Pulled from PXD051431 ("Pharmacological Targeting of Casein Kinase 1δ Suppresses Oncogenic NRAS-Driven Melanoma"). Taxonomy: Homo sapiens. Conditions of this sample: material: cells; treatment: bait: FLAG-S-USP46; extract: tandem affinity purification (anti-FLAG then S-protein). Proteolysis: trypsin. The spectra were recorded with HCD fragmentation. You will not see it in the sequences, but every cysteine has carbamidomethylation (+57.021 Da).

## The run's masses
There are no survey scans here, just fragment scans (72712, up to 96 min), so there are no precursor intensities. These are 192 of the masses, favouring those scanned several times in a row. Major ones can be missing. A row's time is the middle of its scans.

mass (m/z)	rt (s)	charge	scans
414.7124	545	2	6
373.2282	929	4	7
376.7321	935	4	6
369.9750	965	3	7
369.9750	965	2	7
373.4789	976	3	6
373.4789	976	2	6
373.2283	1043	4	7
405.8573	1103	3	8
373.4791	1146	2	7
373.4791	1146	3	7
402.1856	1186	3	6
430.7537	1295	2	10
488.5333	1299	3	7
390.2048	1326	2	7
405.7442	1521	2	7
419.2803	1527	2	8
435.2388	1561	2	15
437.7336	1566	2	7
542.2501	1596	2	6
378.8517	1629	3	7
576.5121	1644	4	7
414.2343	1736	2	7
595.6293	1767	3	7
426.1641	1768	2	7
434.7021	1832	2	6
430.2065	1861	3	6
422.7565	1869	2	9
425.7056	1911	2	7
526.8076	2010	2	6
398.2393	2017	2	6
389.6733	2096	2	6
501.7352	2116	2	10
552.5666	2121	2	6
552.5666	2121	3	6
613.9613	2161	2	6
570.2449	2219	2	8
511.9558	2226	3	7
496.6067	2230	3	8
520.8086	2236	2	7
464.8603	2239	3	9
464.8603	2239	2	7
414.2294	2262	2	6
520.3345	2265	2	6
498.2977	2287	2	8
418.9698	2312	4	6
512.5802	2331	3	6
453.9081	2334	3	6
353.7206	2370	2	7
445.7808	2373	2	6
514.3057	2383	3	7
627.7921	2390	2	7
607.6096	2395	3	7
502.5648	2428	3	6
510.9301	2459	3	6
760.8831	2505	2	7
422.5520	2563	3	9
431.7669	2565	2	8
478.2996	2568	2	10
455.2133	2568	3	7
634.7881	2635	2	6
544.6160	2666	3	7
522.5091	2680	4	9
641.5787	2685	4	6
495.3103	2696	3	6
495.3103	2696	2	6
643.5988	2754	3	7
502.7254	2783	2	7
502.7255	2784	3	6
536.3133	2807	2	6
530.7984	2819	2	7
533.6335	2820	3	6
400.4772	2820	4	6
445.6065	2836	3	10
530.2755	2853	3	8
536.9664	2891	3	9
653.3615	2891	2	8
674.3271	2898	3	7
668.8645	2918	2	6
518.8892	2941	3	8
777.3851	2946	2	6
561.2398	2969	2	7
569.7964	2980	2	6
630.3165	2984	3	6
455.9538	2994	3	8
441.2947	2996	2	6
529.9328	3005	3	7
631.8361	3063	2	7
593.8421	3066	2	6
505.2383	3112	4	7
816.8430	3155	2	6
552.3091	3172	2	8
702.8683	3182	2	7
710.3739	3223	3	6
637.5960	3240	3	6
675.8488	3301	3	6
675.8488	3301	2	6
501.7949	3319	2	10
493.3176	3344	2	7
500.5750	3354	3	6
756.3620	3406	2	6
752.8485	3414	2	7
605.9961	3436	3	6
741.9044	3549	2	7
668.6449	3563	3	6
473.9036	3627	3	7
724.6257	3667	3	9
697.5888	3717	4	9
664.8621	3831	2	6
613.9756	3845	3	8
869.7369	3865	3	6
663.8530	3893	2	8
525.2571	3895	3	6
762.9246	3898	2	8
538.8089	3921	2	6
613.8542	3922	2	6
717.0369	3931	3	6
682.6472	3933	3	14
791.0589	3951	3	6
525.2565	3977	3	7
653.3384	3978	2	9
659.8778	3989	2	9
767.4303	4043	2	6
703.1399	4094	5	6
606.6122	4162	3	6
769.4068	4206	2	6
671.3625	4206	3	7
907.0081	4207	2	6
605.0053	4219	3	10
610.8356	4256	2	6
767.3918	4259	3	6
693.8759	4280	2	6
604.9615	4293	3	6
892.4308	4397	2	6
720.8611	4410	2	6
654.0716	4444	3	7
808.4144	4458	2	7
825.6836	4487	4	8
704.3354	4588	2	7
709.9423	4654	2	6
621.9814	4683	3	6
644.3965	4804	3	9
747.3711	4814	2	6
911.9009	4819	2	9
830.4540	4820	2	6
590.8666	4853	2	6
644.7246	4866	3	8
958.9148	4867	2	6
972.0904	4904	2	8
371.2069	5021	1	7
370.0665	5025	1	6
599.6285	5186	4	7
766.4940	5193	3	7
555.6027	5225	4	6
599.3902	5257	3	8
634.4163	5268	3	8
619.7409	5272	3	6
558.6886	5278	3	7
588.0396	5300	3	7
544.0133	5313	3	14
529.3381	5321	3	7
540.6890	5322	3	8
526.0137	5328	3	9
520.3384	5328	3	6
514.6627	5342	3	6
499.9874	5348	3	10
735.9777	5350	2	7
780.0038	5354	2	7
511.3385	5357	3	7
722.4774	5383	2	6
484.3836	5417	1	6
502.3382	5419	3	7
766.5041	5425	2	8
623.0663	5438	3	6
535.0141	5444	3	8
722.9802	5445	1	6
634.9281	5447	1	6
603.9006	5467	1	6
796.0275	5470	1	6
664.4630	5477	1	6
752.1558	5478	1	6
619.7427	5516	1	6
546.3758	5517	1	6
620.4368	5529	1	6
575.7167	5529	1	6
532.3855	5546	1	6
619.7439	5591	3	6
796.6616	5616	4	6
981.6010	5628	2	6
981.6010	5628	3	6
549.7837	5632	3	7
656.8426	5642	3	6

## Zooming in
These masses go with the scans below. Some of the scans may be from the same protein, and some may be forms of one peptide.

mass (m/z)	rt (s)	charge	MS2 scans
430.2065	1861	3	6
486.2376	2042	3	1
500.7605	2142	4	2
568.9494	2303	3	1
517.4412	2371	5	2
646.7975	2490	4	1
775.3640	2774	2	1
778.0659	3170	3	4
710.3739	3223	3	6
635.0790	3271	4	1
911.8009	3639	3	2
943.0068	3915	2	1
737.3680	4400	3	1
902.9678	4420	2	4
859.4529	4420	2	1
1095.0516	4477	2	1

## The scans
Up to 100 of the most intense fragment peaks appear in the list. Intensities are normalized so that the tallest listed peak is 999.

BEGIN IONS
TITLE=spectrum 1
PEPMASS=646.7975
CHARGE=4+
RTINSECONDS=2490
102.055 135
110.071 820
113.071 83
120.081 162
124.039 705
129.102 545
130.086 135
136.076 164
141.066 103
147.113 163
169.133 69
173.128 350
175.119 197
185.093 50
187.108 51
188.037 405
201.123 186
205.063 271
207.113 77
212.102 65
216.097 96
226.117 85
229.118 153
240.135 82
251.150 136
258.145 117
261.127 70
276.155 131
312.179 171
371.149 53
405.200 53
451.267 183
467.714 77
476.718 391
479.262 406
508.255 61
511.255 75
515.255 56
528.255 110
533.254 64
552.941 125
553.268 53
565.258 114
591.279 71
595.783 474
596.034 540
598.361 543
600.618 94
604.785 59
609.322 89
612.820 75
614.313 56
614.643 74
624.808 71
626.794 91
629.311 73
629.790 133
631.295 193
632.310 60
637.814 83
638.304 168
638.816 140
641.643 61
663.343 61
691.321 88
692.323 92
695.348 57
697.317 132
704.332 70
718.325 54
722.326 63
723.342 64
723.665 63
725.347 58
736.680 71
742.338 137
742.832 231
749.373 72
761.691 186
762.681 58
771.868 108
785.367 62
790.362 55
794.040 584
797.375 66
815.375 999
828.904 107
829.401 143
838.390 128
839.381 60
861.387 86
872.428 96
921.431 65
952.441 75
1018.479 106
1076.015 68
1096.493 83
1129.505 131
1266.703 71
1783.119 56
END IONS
Peak identities: 175.119: y1 +R; 312.179: y2 +H; 528.255: y4 +SE; 691.321: y5 +Y; 838.390: y6 +F; 1129.505: y9 +PGH; 565.258: y9++; 629.790: y10++ +E; 742.832: y12++ +PQ(+0.98); 761.691: y19+++; 794.040: y20+++ +P; 595.783: y20++++; 205.063: b2 +GM(+15.99); 141.066: b2-CH4SO; 102.055: immonium E; 110.071: immonium H; 120.081: immonium F; 136.076: immonium Y; 596.034: y20++++ isotope
Ranking:
1) GM(+15.99)PPQSVVCKPQ(+0.98)EPGHFYSEHR (0.35)
2) GM(+15.99)PPQ(+0.98)SVVCKPQEPGHFYSEHR (0.35)
3) GM(+15.99)PPQSVVCKPQEPGHFYSEHR with an M+1 precursor (0.15)
Source protein: Angiomotin (AMOT, Q4VCS5)

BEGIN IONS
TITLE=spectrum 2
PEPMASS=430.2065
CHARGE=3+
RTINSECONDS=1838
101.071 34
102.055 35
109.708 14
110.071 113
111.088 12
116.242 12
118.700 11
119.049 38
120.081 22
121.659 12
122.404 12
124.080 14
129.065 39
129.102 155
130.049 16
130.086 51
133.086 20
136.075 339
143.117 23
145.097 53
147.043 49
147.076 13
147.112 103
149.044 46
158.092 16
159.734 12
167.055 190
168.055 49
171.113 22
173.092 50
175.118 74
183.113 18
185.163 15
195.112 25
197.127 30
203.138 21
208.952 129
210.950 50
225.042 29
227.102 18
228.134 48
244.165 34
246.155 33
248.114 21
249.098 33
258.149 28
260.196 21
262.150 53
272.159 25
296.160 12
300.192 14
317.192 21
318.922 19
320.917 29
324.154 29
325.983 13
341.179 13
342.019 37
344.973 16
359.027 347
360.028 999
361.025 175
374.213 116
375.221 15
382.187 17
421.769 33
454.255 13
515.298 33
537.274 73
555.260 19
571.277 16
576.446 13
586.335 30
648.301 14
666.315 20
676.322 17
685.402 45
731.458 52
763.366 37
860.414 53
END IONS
Peak identities: 175.118: y1 +R; 246.155: y2 +A; 317.192: y3 +A; 374.213: y4 +G; 537.274: y5 +Y; 666.315: y6 +E; 763.366: y7 +P; 382.187: y7++; 860.414: y8 +P; 158.092: y1-NH3; 648.301: y6-H2O; 324.154: PPE internal; 101.071: immonium Q; 102.055: immonium E; 110.071: immonium H; 136.075: immonium Y
Ranking:
1) YQHPPEYGAAR (0.99)
Source protein: Angiomotin (AMOT, Q4VCS5)

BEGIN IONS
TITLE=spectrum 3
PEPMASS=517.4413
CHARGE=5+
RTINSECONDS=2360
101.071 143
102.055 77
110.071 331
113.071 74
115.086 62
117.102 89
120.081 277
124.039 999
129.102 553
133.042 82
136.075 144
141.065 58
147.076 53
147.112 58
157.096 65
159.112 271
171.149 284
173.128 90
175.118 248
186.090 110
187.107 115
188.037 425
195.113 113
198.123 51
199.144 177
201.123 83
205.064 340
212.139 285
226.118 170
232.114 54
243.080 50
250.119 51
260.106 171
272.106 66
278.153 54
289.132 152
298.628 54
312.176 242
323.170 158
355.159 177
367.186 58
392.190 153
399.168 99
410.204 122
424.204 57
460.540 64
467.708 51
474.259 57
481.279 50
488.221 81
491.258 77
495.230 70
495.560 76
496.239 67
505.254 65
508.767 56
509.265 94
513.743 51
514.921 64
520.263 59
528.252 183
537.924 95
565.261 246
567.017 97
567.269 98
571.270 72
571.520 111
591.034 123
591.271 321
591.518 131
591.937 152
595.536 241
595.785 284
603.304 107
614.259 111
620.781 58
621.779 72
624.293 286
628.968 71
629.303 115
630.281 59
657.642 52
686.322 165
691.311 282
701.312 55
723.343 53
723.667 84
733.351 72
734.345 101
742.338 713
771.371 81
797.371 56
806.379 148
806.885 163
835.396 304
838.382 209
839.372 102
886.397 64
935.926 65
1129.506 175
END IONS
Peak identities: 175.118: y1 +R; 312.176: y2 +H; 528.252: y4 +SE; 691.311: y5 +Y; 838.382: y6 +F; 488.221: y7++ +H; 1129.506: y9 +PG; 565.261: y9++; 742.338: y12++ +PQE; 495.230: y12+++; 806.379: y13++ +K; 537.924: y13+++; 886.397: y14++ +C; 591.271: y14+++; 935.926: y15++ +V; 624.293: y15+++; 686.322: y17+++ +SV; 205.064: b2 +GM(+15.99); 399.168: b4 +PP; 614.259: b6 +QS; 620.781: y10-H2O++; 797.371: y13-H2O++; 141.065: b2-CH4SO; 323.170: PPQ internal; 355.159: PQE internal; 410.204: PPQS internal; 101.071: immonium Q; 102.055: immonium E; 110.071: immonium H; 120.081: immonium F; 133.042: immonium C(cam); 136.075: immonium Y; 495.560: y12+++ isotope; 806.885: y13++ isotope
Ranking:
1) GM(+15.99)PPQSVVCKPQEPGHFYSEHR (0.99)
Source protein: Angiomotin (AMOT, Q4VCS5)

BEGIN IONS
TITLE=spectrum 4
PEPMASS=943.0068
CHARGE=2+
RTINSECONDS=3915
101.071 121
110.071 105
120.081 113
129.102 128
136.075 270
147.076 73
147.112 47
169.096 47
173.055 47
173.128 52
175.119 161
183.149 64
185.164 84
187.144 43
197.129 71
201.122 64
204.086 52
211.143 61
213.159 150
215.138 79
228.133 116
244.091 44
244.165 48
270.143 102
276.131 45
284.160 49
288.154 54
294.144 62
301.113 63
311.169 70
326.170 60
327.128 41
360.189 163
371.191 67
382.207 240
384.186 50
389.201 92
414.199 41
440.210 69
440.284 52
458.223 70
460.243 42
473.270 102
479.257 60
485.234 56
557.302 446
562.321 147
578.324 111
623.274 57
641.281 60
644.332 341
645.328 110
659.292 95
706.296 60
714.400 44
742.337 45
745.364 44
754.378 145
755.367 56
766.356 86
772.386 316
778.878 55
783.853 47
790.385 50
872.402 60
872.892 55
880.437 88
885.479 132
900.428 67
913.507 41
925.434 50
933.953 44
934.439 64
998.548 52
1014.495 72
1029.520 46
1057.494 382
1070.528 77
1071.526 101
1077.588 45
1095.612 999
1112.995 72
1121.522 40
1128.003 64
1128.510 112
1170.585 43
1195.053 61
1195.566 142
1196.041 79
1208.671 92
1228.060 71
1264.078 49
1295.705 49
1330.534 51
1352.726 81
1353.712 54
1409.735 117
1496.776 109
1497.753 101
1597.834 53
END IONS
Peak identities: 175.119: y1 +R; 460.243: y4 +PST; 557.302: y5 +P; 644.332: y6 +S; 772.386: y7 +Q; 885.479: y8 +L; 998.548: y9 +L; 1095.612: y10 +P; 1208.671: y11 +L; 1295.705: y12 +S; 1352.726: y13 +G; 1496.776: y15 +SG; 1597.834: y16 +T; 288.154: b3 +SSL; 389.201: b4 +T; 790.385: b9; 754.378: y7-H2O; 755.367: y7-NH3; 1077.588: y10-H2O; 270.143: b3-H2O; 371.191: b4-H2O; 458.223: b5-H2O; 659.292: b8-H2O; 147.076: a2; 101.071: immonium Q
Ranking:
1) SSLTSGGSLPLLQSPPSTR (0.99)
Source protein: Angiomotin (AMOT, Q4VCS5)

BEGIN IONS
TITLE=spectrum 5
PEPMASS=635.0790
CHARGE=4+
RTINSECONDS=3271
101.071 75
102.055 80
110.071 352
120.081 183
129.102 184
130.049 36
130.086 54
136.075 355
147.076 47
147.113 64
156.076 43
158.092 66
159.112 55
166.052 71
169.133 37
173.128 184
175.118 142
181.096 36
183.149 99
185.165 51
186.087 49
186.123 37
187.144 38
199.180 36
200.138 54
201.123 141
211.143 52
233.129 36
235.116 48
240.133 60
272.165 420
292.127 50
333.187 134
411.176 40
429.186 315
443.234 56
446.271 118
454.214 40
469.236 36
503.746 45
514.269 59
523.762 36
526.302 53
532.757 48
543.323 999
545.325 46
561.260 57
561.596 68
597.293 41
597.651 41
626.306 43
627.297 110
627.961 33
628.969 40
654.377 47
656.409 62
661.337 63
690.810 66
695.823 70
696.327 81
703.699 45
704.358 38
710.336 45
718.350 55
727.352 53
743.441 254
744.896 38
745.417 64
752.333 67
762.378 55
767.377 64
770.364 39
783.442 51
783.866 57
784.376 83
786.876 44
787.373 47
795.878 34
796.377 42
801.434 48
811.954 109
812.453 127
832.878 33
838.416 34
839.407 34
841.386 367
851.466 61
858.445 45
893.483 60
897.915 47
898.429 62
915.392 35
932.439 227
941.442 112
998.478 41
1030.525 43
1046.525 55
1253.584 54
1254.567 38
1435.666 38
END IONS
Peak identities: 175.118: y1 +R; 333.187: y3 +SA; 446.271: y4 +L; 543.323: y5 +P; 272.165: y5++; 656.409: y6 +L; 743.441: y7 +S; 783.442: y15++; 811.954: y16++ +G; 893.483: y17++ +Y; 703.699: y20+++ +PPE; 292.127: b2 +YQ; 429.186: b3 +H; 752.333: b6 +PPE; 915.392: b7 +Y; 783.866: b14++; 841.386: b15++ +D; 561.260: b15+++; 897.915: b16++ +I; 941.442: b17++ +S; 627.961: b17+++; 1046.525: b19++ +LP; 158.092: y1-NH3; 526.302: y5-NH3; 411.176: b3-H2O; 1253.584: b11-NH3; 627.297: b11-NH3++; 832.878: b15-NH3++; 932.439: b17-H2O++; 173.128: IS-CO internal; 183.149: LP-CO internal; 201.123: IS internal; 211.143: LP internal; 235.116: HP internal; 101.071: immonium Q; 102.055: immonium E; 110.071: immonium H; 136.075: immonium Y; 561.596: b15+++ isotope; 812.453: y16++ isotope
Ranking:
1) YQHPPEYGAARPAQDISLPLSAR (0.99)
Source protein: Angiomotin (AMOT, Q4VCS5)

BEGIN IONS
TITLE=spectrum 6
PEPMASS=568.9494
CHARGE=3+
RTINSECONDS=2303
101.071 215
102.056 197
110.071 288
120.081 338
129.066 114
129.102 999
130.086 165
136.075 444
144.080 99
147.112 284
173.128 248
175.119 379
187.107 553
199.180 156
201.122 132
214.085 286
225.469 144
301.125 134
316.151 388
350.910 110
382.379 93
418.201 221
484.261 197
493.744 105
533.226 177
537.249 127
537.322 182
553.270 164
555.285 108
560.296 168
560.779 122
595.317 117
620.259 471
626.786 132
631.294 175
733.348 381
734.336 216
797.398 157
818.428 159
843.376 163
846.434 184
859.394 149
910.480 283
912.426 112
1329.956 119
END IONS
Peak identities: 175.119: y1 +R; 418.201: y3 +EN; 533.226: y4 +D; 620.259: y5 +S; 733.348: y6 +L; 846.434: y7 +I; 484.261: b4; 631.294: b5 +M(+15.99); 316.151: b5++; 859.394: b7 +VE; 101.071: immonium Q; 102.056: immonium E
Ranking:
1) RAQQM(+15.99)VEILSDENR (0.99)
Source protein: Angiomotin (AMOT, Q4VCS5)

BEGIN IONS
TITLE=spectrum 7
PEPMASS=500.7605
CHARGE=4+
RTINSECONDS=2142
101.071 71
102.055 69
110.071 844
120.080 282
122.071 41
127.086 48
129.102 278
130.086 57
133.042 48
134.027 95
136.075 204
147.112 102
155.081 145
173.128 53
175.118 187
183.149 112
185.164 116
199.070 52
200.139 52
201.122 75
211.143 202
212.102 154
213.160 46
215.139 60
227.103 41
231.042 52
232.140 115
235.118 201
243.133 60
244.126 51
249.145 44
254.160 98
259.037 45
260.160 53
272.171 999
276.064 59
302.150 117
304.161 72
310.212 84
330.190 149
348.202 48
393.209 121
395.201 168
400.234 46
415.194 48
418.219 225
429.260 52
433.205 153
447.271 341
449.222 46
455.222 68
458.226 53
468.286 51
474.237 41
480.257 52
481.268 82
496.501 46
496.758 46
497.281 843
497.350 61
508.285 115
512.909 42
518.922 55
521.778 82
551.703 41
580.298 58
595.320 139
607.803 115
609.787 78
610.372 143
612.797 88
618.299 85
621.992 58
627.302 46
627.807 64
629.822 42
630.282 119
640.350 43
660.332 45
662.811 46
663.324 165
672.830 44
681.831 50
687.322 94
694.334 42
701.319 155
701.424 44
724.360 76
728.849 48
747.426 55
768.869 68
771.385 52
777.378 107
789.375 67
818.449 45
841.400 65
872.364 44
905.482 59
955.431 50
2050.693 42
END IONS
Peak identities: 244.126: y2 +PQ; 400.234: y3 +R; 497.281: y4 +P; 249.145: y4++; 610.372: y5 +L; 747.426: y6 +H; 905.482: y8 +SA; 521.778: y9++ +H; 607.803: y11++ +GD; 728.849: y13++ +NQ; 777.378: y14++ +P; 235.118: b2 +HP; 348.202: b3 +L; 447.271: b4 +V; 627.302: b12++; 227.103: y2-NH3; 480.257: y4-NH3; 663.324: y12-NH3++; 768.869: y14-NH3++; 330.190: b3-H2O; 429.260: b4-H2O; 640.350: b6-H2O; 618.299: b12-H2O++; 687.322: b13-NH3++; 496.501: prec-NH3++++; 310.212: PLV internal; 101.071: immonium Q; 110.071: immonium H; 627.807: b12++ isotope
Ranking:
1) HPLVPNQGDHSAHLPRPQ (0.99)
Source protein: Angiomotin (AMOT, Q4VCS5)

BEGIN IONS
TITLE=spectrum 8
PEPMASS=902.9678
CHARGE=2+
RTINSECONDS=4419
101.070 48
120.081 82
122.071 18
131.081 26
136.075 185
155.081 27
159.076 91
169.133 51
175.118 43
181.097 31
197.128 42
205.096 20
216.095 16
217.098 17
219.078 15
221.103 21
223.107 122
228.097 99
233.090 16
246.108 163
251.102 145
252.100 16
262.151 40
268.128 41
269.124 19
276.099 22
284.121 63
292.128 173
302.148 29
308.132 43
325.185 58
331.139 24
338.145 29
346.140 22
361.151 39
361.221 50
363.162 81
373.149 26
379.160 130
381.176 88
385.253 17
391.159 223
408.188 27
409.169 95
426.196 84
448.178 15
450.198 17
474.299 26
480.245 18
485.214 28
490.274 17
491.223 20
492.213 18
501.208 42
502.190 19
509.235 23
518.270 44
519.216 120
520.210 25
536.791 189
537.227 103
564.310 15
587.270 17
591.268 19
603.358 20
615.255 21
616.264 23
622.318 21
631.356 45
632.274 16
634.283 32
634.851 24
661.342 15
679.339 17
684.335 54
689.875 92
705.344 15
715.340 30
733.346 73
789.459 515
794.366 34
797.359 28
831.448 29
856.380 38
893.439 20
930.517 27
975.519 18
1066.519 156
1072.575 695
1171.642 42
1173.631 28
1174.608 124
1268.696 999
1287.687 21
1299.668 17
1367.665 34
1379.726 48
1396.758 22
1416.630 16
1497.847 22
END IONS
Peak identities: 175.118: y1 +R; 262.151: y2 +S; 361.221: y3 +V; 474.299: y4 +I; 789.459: y7 +PFA; 975.519: y9 +AD; 1072.575: y10 +P; 536.791: y10++; 1171.642: y11 +V; 1268.696: y12 +P; 634.851: y12++; 1396.758: y13 +Q; 159.076: b2 +SA; 246.108: b3 +S; 409.169: b4 +Y; 537.227: b5 +Q; 634.283: b6 +P; 733.346: b7 +V; 1379.726: y13-NH3; 689.875: y13-H2O++; 228.097: b3-H2O; 391.159: b4-H2O; 519.216: b5-H2O; 616.264: b6-H2O; 715.340: b7-H2O; 131.081: a2; 381.176: a4; 509.235: a5; 169.133: PV-CO internal; 197.128: PV internal; 223.107: SY-CO internal; 233.090: SY-H2O internal; 251.102: SY internal; 284.121: PAD internal; 292.128: YQ internal; 325.185: QPV internal; 361.151: SYQ-H2O internal; 379.160: SYQ internal; 450.198: ASYQ internal; 480.245: PVPAD internal; 101.070: immonium Q; 120.081: immonium F; 136.075: immonium Y
Ranking:
1) SASYQPVPADPFAIVSR (0.99)
Source protein: Angiomotin (AMOT, Q4VCS5)

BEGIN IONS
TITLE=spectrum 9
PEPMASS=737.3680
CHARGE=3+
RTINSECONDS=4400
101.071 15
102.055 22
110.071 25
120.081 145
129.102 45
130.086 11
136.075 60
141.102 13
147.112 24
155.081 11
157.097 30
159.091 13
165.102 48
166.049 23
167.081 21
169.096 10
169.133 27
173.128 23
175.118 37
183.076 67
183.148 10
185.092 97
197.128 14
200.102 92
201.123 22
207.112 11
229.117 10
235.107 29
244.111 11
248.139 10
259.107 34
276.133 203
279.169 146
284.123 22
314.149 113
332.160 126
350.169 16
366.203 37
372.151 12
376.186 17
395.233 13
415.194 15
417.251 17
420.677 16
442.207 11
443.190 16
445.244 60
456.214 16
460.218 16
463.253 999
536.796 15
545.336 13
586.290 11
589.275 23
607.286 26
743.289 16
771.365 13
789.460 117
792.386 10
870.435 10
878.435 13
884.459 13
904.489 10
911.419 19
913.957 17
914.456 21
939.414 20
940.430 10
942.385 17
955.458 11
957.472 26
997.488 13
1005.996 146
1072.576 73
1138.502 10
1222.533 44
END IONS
Peak identities: none
Ranking: unknown

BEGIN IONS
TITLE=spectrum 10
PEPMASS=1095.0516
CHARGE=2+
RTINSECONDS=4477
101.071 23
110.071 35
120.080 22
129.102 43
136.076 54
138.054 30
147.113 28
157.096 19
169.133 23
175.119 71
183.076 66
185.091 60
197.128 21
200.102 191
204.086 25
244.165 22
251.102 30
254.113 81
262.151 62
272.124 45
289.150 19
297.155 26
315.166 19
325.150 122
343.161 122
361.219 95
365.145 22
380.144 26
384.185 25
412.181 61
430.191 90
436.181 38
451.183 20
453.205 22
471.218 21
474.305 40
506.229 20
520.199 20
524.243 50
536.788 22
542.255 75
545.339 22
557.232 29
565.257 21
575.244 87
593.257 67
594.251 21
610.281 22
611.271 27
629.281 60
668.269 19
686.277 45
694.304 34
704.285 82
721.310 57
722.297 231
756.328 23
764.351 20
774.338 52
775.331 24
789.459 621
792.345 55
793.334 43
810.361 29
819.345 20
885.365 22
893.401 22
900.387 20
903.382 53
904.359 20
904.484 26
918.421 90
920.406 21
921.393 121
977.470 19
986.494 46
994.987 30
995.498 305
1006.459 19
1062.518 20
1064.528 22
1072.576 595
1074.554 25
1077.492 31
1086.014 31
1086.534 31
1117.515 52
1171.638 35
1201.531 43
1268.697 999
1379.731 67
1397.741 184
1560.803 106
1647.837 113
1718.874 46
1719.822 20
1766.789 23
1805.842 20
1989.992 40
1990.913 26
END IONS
Compared with scan 8, the neutral mass is about 384.17 Da heavier. Shared peaks include scan 8's y2, y3, y4, y7, y10, y10++, y11 and y12. Shifted by that mass: scan 8's b5 to 921.393 (b9 here), b7 to 1117.515 (b11 here).
Peak identities: 175.119: y1 +R; 262.151: y2 +S; 361.219: y3 +V; 474.305: y4 +I; 545.339: y5 +A; 789.459: y7 +PF; 904.484: y8 +D; 1072.576: y10 +PA; 536.788: y10++; 1171.638: y11 +V; 1268.697: y12 +P; 1397.741: y13 +Q(+0.98); 1560.803: y14 +Y; 1647.837: y15 +S; 1718.874: y16 +A; 1989.992: y19 +PSS; 995.498: y19++; 200.102: b2 +AQ; 297.155: b3 +P; 384.185: b4 +S; 471.218: b5 +S; 542.255: b6 +A; 629.281: b7 +S; 792.345: b8 +Y; 921.393: b9 +Q(+0.98); 1117.515: b11 +PV; 1379.731: y13-H2O; 986.494: y19-H2O++; 183.076: b2-NH3; 453.205: b5-H2O; 524.243: b6-H2O; 611.271: b7-H2O; 774.338: b8-H2O; 775.331: b8-NH3; 903.382: b9-H2O; 904.359: b9-NH3; 764.351: a8; 893.401: a9; 1086.534: prec-NH3++; 157.096: PS-CO internal; 169.133: PV-CO internal; 185.091: PS internal; 197.128: PV internal; 251.102: SY internal; 254.113: PSS-H2O internal; 272.124: PSS internal; 343.161: PSSA internal; 380.144: SYQ(+0.98) internal; 430.191: PSSAS internal; 451.183: ASYQ(+0.98) internal; 593.257: PSSASY internal; 101.071: immonium Q; 120.080: immonium F; 136.076: immonium Y
Ranking:
1) AQPSSASYQ(+0.98)PVPADPFAIVSR (0.99)
Source protein: Angiomotin (AMOT, Q4VCS5)

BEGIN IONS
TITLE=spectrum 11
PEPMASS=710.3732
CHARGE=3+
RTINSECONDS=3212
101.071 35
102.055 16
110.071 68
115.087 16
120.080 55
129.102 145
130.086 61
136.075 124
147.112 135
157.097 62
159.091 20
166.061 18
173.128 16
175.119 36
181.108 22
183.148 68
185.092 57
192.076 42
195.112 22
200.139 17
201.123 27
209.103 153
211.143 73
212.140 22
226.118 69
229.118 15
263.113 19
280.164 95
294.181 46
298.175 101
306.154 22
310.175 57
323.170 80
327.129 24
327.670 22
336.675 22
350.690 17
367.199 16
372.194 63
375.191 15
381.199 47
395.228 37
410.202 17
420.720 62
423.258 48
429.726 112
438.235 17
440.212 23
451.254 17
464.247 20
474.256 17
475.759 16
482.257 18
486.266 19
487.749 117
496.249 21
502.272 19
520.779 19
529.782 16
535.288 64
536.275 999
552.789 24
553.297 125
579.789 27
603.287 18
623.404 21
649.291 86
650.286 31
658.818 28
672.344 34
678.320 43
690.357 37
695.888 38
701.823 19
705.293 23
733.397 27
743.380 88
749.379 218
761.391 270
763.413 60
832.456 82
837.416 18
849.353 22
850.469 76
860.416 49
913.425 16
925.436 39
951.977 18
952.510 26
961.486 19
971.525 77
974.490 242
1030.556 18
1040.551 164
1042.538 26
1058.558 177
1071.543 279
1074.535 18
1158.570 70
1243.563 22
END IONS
Peak identities: 147.112: y1 +K; 310.175: y2 +Y; 423.258: y3 +L; 749.379: y6 +PND; 375.191: y6++; 974.490: y8 +PQ; 487.749: y8++; 1071.543: y9 +P; 536.275: y9++; 1158.570: y10 +S; 579.789: y10++; 209.103: b2 +AH; 306.154: b3 +P; 502.272: b5 +PV; 690.357: b7 +TS; 761.391: b8 +A; 381.199: b8++; 429.726: b9++ +P; 971.525: b10 +L; 486.266: b10++; 1058.558: b11 +S; 529.782: b11++; 129.102: y1-H2O; 130.086: y1-NH3; 860.416: y7-NH3; 672.344: b7-H2O; 336.675: b7-H2O++; 743.380: b8-H2O; 372.194: b8-H2O++; 420.720: b9-H2O++; 1040.551: b11-H2O; 520.779: b11-H2O++; 181.108: a2; 733.397: a8; 157.097: SP-CO internal; 173.128: VT-CO internal; 183.148: PL-CO internal; 185.092: SP internal; 195.112: PP internal; 201.123: VT internal; 211.143: PL internal; 226.118: PQ internal; 229.118: DL internal; 280.164: PVT-H2O internal; 294.181: PPV internal; 298.175: PVT internal; 323.170: PPQ internal; 327.129: PND internal; 395.228: PPVT internal; 410.202: SPPQ internal; 440.212: PNDL internal; 482.257: PPVTS internal; 553.297: PPVTSA internal; 649.291: PPQPND internal; 101.071: immonium Q; 110.071: immonium H; 136.075: immonium Y
Ranking:
1) AHPPVTSAPLSPPQPNDLYK (0.99)
Source protein: Angiomotin (AMOT, Q4VCS5)

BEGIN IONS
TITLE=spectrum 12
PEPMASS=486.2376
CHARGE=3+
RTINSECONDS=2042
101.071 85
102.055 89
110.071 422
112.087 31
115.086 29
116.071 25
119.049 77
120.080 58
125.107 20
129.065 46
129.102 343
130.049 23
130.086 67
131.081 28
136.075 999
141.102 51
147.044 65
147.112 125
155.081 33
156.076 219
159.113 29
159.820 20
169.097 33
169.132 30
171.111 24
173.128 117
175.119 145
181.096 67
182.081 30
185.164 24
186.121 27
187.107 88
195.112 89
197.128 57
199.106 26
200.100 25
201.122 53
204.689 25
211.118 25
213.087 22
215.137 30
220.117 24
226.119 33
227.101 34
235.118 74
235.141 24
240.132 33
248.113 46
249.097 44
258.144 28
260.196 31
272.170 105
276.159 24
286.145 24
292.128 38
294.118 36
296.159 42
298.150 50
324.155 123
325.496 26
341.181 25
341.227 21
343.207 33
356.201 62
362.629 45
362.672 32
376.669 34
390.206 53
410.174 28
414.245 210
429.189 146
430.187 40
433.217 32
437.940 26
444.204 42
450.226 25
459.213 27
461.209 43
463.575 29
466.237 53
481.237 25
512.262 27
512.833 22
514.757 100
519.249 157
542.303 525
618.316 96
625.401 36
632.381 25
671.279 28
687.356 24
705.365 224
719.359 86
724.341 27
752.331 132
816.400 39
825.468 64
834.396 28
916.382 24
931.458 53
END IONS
Against scan 2, the neutral mass is about 168.09 Da heavier. Moved by the same mass: scan 2's y1 to 343.207 (y3 here), y2 to 414.245 (y4 here), y4 to 542.303 (y6 here), y5 to 705.365 (y7 here), y7 to 931.458 (y9 here).
Peak identities: 187.107: y2 +PA; 343.207: y3 +R; 414.245: y4 +A; 542.303: y6 +GA; 705.365: y7 +Y; 931.458: y9 +PE; 466.237: y9++; 514.757: y10++ +P; 292.128: b2 +YQ; 429.189: b3 +H; 752.331: b6 +PPE; 376.669: b6++; 169.097: y2-H2O; 816.400: y8-H2O; 724.341: a6; 129.065: GA internal; 195.112: PP internal; 199.106: PE-CO internal; 200.100: GAA internal; 227.101: PE internal; 235.118: HP internal; 324.155: PPE internal; 356.201: GAAR internal; 461.209: HPPE internal; 101.071: immonium Q; 102.055: immonium E; 110.071: immonium H; 112.087: immonium R-NH3; 136.075: immonium Y
Ranking:
1) YQHPPEYGAARPA (0.99)
Source protein: Angiomotin (AMOT, Q4VCS5)

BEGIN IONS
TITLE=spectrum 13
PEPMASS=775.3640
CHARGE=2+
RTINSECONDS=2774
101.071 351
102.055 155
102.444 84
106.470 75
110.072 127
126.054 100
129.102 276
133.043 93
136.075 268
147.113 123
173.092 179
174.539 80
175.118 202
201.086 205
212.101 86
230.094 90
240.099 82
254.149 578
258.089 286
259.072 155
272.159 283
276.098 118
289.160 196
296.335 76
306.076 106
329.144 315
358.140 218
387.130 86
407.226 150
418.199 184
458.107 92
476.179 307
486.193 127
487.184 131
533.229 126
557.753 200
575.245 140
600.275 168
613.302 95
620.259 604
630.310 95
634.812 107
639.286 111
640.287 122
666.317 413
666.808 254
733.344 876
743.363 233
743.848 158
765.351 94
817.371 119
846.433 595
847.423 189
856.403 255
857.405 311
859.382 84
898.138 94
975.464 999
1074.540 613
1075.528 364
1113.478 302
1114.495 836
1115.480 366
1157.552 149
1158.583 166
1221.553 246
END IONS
Against scan 6, the neutral mass is about 155.11 Da lighter. Recurring here: scan 6's y1, y3, y4, y5, y6 and y7. Shifted by that mass: that scan's b4 to 329.144 (b3 here), b5 to 476.179 (b4 here).
Peak identities: 175.118: y1 +R; 289.160: y2 +N; 418.199: y3 +E; 533.229: y4 +D; 620.259: y5 +S; 733.344: y6 +L; 846.433: y7 +I; 975.464: y8 +E; 1074.540: y9 +V; 201.086: b2 +AQ(+0.98); 329.144: b3 +Q; 476.179: b4 +M(+15.99); 575.245: b5 +V; 817.371: b7 +EI; 666.317: y11-H2O++; 666.808: y11-NH3++; 640.287: b6-CH4SO; 1114.495: b10-H2O; 1115.480: b10-NH3; 173.092: a2; 743.363: prec-CH4SO++; 276.098: QM(+15.99) internal; 101.071: immonium Q; 102.055: immonium E
Ranking:
1) AQ(+0.98)QM(+15.99)VEILSDENR (0.98)
Source protein: Angiomotin (AMOT, Q4VCS5)

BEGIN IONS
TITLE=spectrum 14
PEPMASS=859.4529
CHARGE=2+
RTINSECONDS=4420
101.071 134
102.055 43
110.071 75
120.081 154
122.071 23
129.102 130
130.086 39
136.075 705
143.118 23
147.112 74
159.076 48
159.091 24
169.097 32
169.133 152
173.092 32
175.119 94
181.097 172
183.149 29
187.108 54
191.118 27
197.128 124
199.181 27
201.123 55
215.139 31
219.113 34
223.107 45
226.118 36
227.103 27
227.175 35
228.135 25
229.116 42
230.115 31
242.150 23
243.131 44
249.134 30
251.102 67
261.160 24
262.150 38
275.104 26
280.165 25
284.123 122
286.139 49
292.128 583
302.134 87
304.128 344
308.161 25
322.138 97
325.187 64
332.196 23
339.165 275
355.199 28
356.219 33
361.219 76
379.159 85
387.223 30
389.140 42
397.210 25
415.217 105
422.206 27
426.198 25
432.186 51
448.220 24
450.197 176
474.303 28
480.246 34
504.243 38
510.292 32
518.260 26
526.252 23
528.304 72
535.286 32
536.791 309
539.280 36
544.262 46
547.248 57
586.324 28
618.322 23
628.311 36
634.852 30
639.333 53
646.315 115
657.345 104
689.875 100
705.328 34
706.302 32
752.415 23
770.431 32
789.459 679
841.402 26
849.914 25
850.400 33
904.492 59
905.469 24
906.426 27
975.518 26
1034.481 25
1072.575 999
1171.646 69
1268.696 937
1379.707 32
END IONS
Compared with scan 8, this peptide measures about 87.03 Da lighter. The peaks in common include scan 8's y4, y7, y9, y10, y10++, y11, y12 and y12++. Moved by the same mass: that scan's b3 to 159.076 (b2 here), b4 to 322.138 (b3 here), b5 to 450.197 (b4 here), b6 to 547.248 (b5 here), b7 to 646.315 (b6 here).
Peak identities: 175.119: y1 +R; 262.150: y2 +S; 361.219: y3 +V; 474.303: y4 +I; 789.459: y7 +PFA; 904.492: y8 +D; 975.518: y9 +A; 1072.575: y10 +P; 536.791: y10++; 1171.646: y11 +V; 586.324: y11++; 1268.696: y12 +P; 634.852: y12++; 159.076: b2 +AS; 322.138: b3 +Y; 450.197: b4 +Q; 547.248: b5 +P; 646.315: b6 +V; 689.875: y13-H2O++; 304.128: b3-H2O; 432.186: b4-H2O; 628.311: b6-H2O; 618.322: a6; 169.097: PA internal; 169.133: PV-CO internal; 187.108: VS internal; 191.118: FA-CO internal; 197.128: PV internal; 219.113: FA internal; 223.107: SY-CO internal; 226.118: QP internal; 251.102: SY internal; 284.123: PAD internal; 292.128: YQ internal; 325.187: QPV internal; 332.196: FAI internal; 379.159: SYQ internal; 480.246: PVPAD internal; 101.071: immonium Q; 120.081: immonium F; 136.075: immonium Y
Ranking:
1) ASYQPVPADPFAIVSR (0.99)
Source protein: Angiomotin (AMOT, Q4VCS5)

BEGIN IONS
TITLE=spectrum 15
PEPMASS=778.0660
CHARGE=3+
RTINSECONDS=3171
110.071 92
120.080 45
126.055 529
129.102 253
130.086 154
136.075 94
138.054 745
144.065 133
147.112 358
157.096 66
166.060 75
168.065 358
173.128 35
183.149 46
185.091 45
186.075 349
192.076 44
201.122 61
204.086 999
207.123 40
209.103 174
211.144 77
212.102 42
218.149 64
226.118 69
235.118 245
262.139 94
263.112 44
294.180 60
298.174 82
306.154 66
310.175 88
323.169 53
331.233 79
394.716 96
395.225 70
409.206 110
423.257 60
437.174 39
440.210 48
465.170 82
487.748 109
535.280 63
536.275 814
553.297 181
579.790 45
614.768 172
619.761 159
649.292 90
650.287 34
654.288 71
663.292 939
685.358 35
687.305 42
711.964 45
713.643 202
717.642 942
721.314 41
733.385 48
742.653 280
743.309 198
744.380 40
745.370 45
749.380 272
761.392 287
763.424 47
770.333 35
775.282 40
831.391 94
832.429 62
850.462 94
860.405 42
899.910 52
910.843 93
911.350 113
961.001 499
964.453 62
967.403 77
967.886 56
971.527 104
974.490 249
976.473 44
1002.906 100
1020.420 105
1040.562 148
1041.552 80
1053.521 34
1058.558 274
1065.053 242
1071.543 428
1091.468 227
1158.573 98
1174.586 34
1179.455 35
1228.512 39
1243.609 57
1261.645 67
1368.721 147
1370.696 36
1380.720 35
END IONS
Peak identities: 147.112: y1 +K; 310.175: y2 +Y; 423.257: y3 +L; 749.380: y6 +PND; 974.490: y8 +PQ; 487.748: y8++; 1071.543: y9 +P; 536.275: y9++; 1158.573: y10 +S; 579.790: y10++; 1368.721: y12 +PL; 961.001: y18++; 209.103: b2 +AH; 306.154: b3 +P; 761.392: b8; 971.527: b10 +PL; 1058.558: b11 +S; 1380.720: b14 +PPQ; 129.102: y1-H2O; 130.086: y1-NH3; 860.405: y7-NH3; 138.054: HexNAc fragment; 144.065: HexNAc fragment; 168.065: HexNAc-2H2O; 186.075: HexNAc-H2O; 204.086: HexNAc; 1065.053: Y0++; 157.096: SP-CO internal; 173.128: VT-CO internal; 183.149: PL-CO internal; 185.091: SP internal; 201.122: VT internal; 207.123: HP-CO internal; 211.144: PL internal; 212.102: PN internal; 226.118: PQ internal; 235.118: HP internal; 294.180: PPV internal; 298.174: PVT internal; 323.169: PPQ internal; 395.225: PPVT internal; 440.210: PNDL internal; 553.297: PPVTSA internal; 649.292: PPQPND internal; 110.071: immonium H; 136.075: immonium Y
Ranking:
1) AHPPVTSAPLSPPQPNDLYK with O-linked sugar of composition HexNAc1 (+203.079 Da); the site is not settled (0.90)
Source protein: Angiomotin (AMOT, Q4VCS5)

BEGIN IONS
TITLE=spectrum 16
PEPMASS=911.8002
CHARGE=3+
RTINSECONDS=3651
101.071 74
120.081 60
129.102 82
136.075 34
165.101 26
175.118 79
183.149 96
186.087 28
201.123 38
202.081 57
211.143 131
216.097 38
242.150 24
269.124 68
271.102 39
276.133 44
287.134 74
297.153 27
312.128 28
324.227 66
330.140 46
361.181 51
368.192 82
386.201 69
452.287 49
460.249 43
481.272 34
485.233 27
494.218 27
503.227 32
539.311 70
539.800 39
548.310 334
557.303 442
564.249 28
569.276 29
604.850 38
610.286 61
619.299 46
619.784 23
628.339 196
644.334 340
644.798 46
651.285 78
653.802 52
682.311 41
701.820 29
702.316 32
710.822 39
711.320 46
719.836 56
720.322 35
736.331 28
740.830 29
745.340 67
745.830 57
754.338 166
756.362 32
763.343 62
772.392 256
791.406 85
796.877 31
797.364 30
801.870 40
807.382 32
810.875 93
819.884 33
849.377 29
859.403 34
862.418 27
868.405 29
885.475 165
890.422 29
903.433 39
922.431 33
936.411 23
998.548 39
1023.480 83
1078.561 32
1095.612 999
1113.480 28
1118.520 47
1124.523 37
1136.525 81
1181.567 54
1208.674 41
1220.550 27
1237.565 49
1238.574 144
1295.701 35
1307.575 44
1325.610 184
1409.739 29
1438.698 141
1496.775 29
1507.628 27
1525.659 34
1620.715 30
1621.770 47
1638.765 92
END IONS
Relative to scan 4, this peptide measures about 848.38 Da heavier. Recurring here: that scan's y1, y4, y5, y6, y7, y8, y9 and y10. Shifted by that mass: that scan's b3 to 1136.525 (b11 here), b4 to 1237.565 (b12 here), b9 to 1638.765 (b17 here).
Peak identities: 175.118: y1 +R; 460.249: y4 +PST; 557.303: y5 +P; 644.334: y6 +S; 772.392: y7 +Q; 885.475: y8 +L; 998.548: y9 +L; 1095.612: y10 +P; 548.310: y10++; 604.850: y11++ +L; 202.081: b2 +NS; 330.140: b3 +Q; 564.249: b5 +PH; 651.285: b6 +S; 849.377: b8 +PT; 936.411: b9 +S; 1136.525: b11 +SL; 1237.565: b12 +T; 619.299: b12++; 719.836: b15++ +SGG; 1525.659: b16 +S; 763.343: b16++; 1638.765: b17 +L; 819.884: b17++; 868.405: b18++ +P; 539.311: y10-H2O++; 539.800: y10-NH3++; 312.128: b3-H2O; 503.227: b10-H2O++; 1118.520: b11-H2O; 1220.550: b12-NH3; 610.286: b12-H2O++; 1307.575: b13-NH3; 653.802: b13-H2O++; 682.311: b14-H2O++; 710.822: b15-H2O++; 711.320: b15-NH3++; 754.338: b16-H2O++; 810.875: b17-H2O++; 859.403: b18-H2O++; 183.149: LP-CO internal; 201.123: SL internal; 211.143: LP internal; 216.097: SQ internal; 242.150: LQ internal; 324.227: LPL internal; 452.287: PLLQ internal; 101.071: immonium Q
Ranking:
1) NSQPHSPTSSLTSGGSLPLLQSPPSTR (0.99)
Source protein: Angiomotin (AMOT, Q4VCS5)

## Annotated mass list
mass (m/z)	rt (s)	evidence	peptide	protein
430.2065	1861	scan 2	YQHPPEYGAAR	AMOT
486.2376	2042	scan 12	YQHPPEYGAARPA	AMOT
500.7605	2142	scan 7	HPLVPNQGDHSAHLPRPQ	AMOT
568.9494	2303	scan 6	RAQQM(+15.99)VEILSDENR	AMOT
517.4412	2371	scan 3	GM(+15.99)PPQSVVCKPQEPGHFYSEHR	AMOT
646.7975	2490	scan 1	GM(+15.99)PPQSVVCKPQ(+0.98)EPGHFYSEHR (modification uncertain)	AMOT
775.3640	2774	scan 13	AQ(+0.98)QM(+15.99)VEILSDENR	AMOT
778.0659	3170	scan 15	AHPPVTSAPLSPPQPNDLYK + O-linked sugar of composition HexNAc1 (+203.079 Da) (site open)	AMOT
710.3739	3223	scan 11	AHPPVTSAPLSPPQPNDLYK	AMOT
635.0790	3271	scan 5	YQHPPEYGAARPAQDISLPLSAR	AMOT
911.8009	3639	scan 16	NSQPHSPTSSLTSGGSLPLLQSPPSTR	AMOT
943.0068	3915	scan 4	SSLTSGGSLPLLQSPPSTR	AMOT
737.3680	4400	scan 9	unknown	-
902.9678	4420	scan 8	SASYQPVPADPFAIVSR	AMOT
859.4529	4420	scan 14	ASYQPVPADPFAIVSR	AMOT
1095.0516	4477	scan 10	AQPSSASYQ(+0.98)PVPADPFAIVSR	AMOT

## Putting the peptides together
- Scans 1, 2, 3, 4, 5, 6, 7, 8, 10, 11, 12, 13, 14, 15 and 16: 13 peptides of Angiomotin (AMOT, Q4VCS5). These scans cover residues 190-209, 246-267, 281-330, 336-353 and 413-446 of its 1084 residues.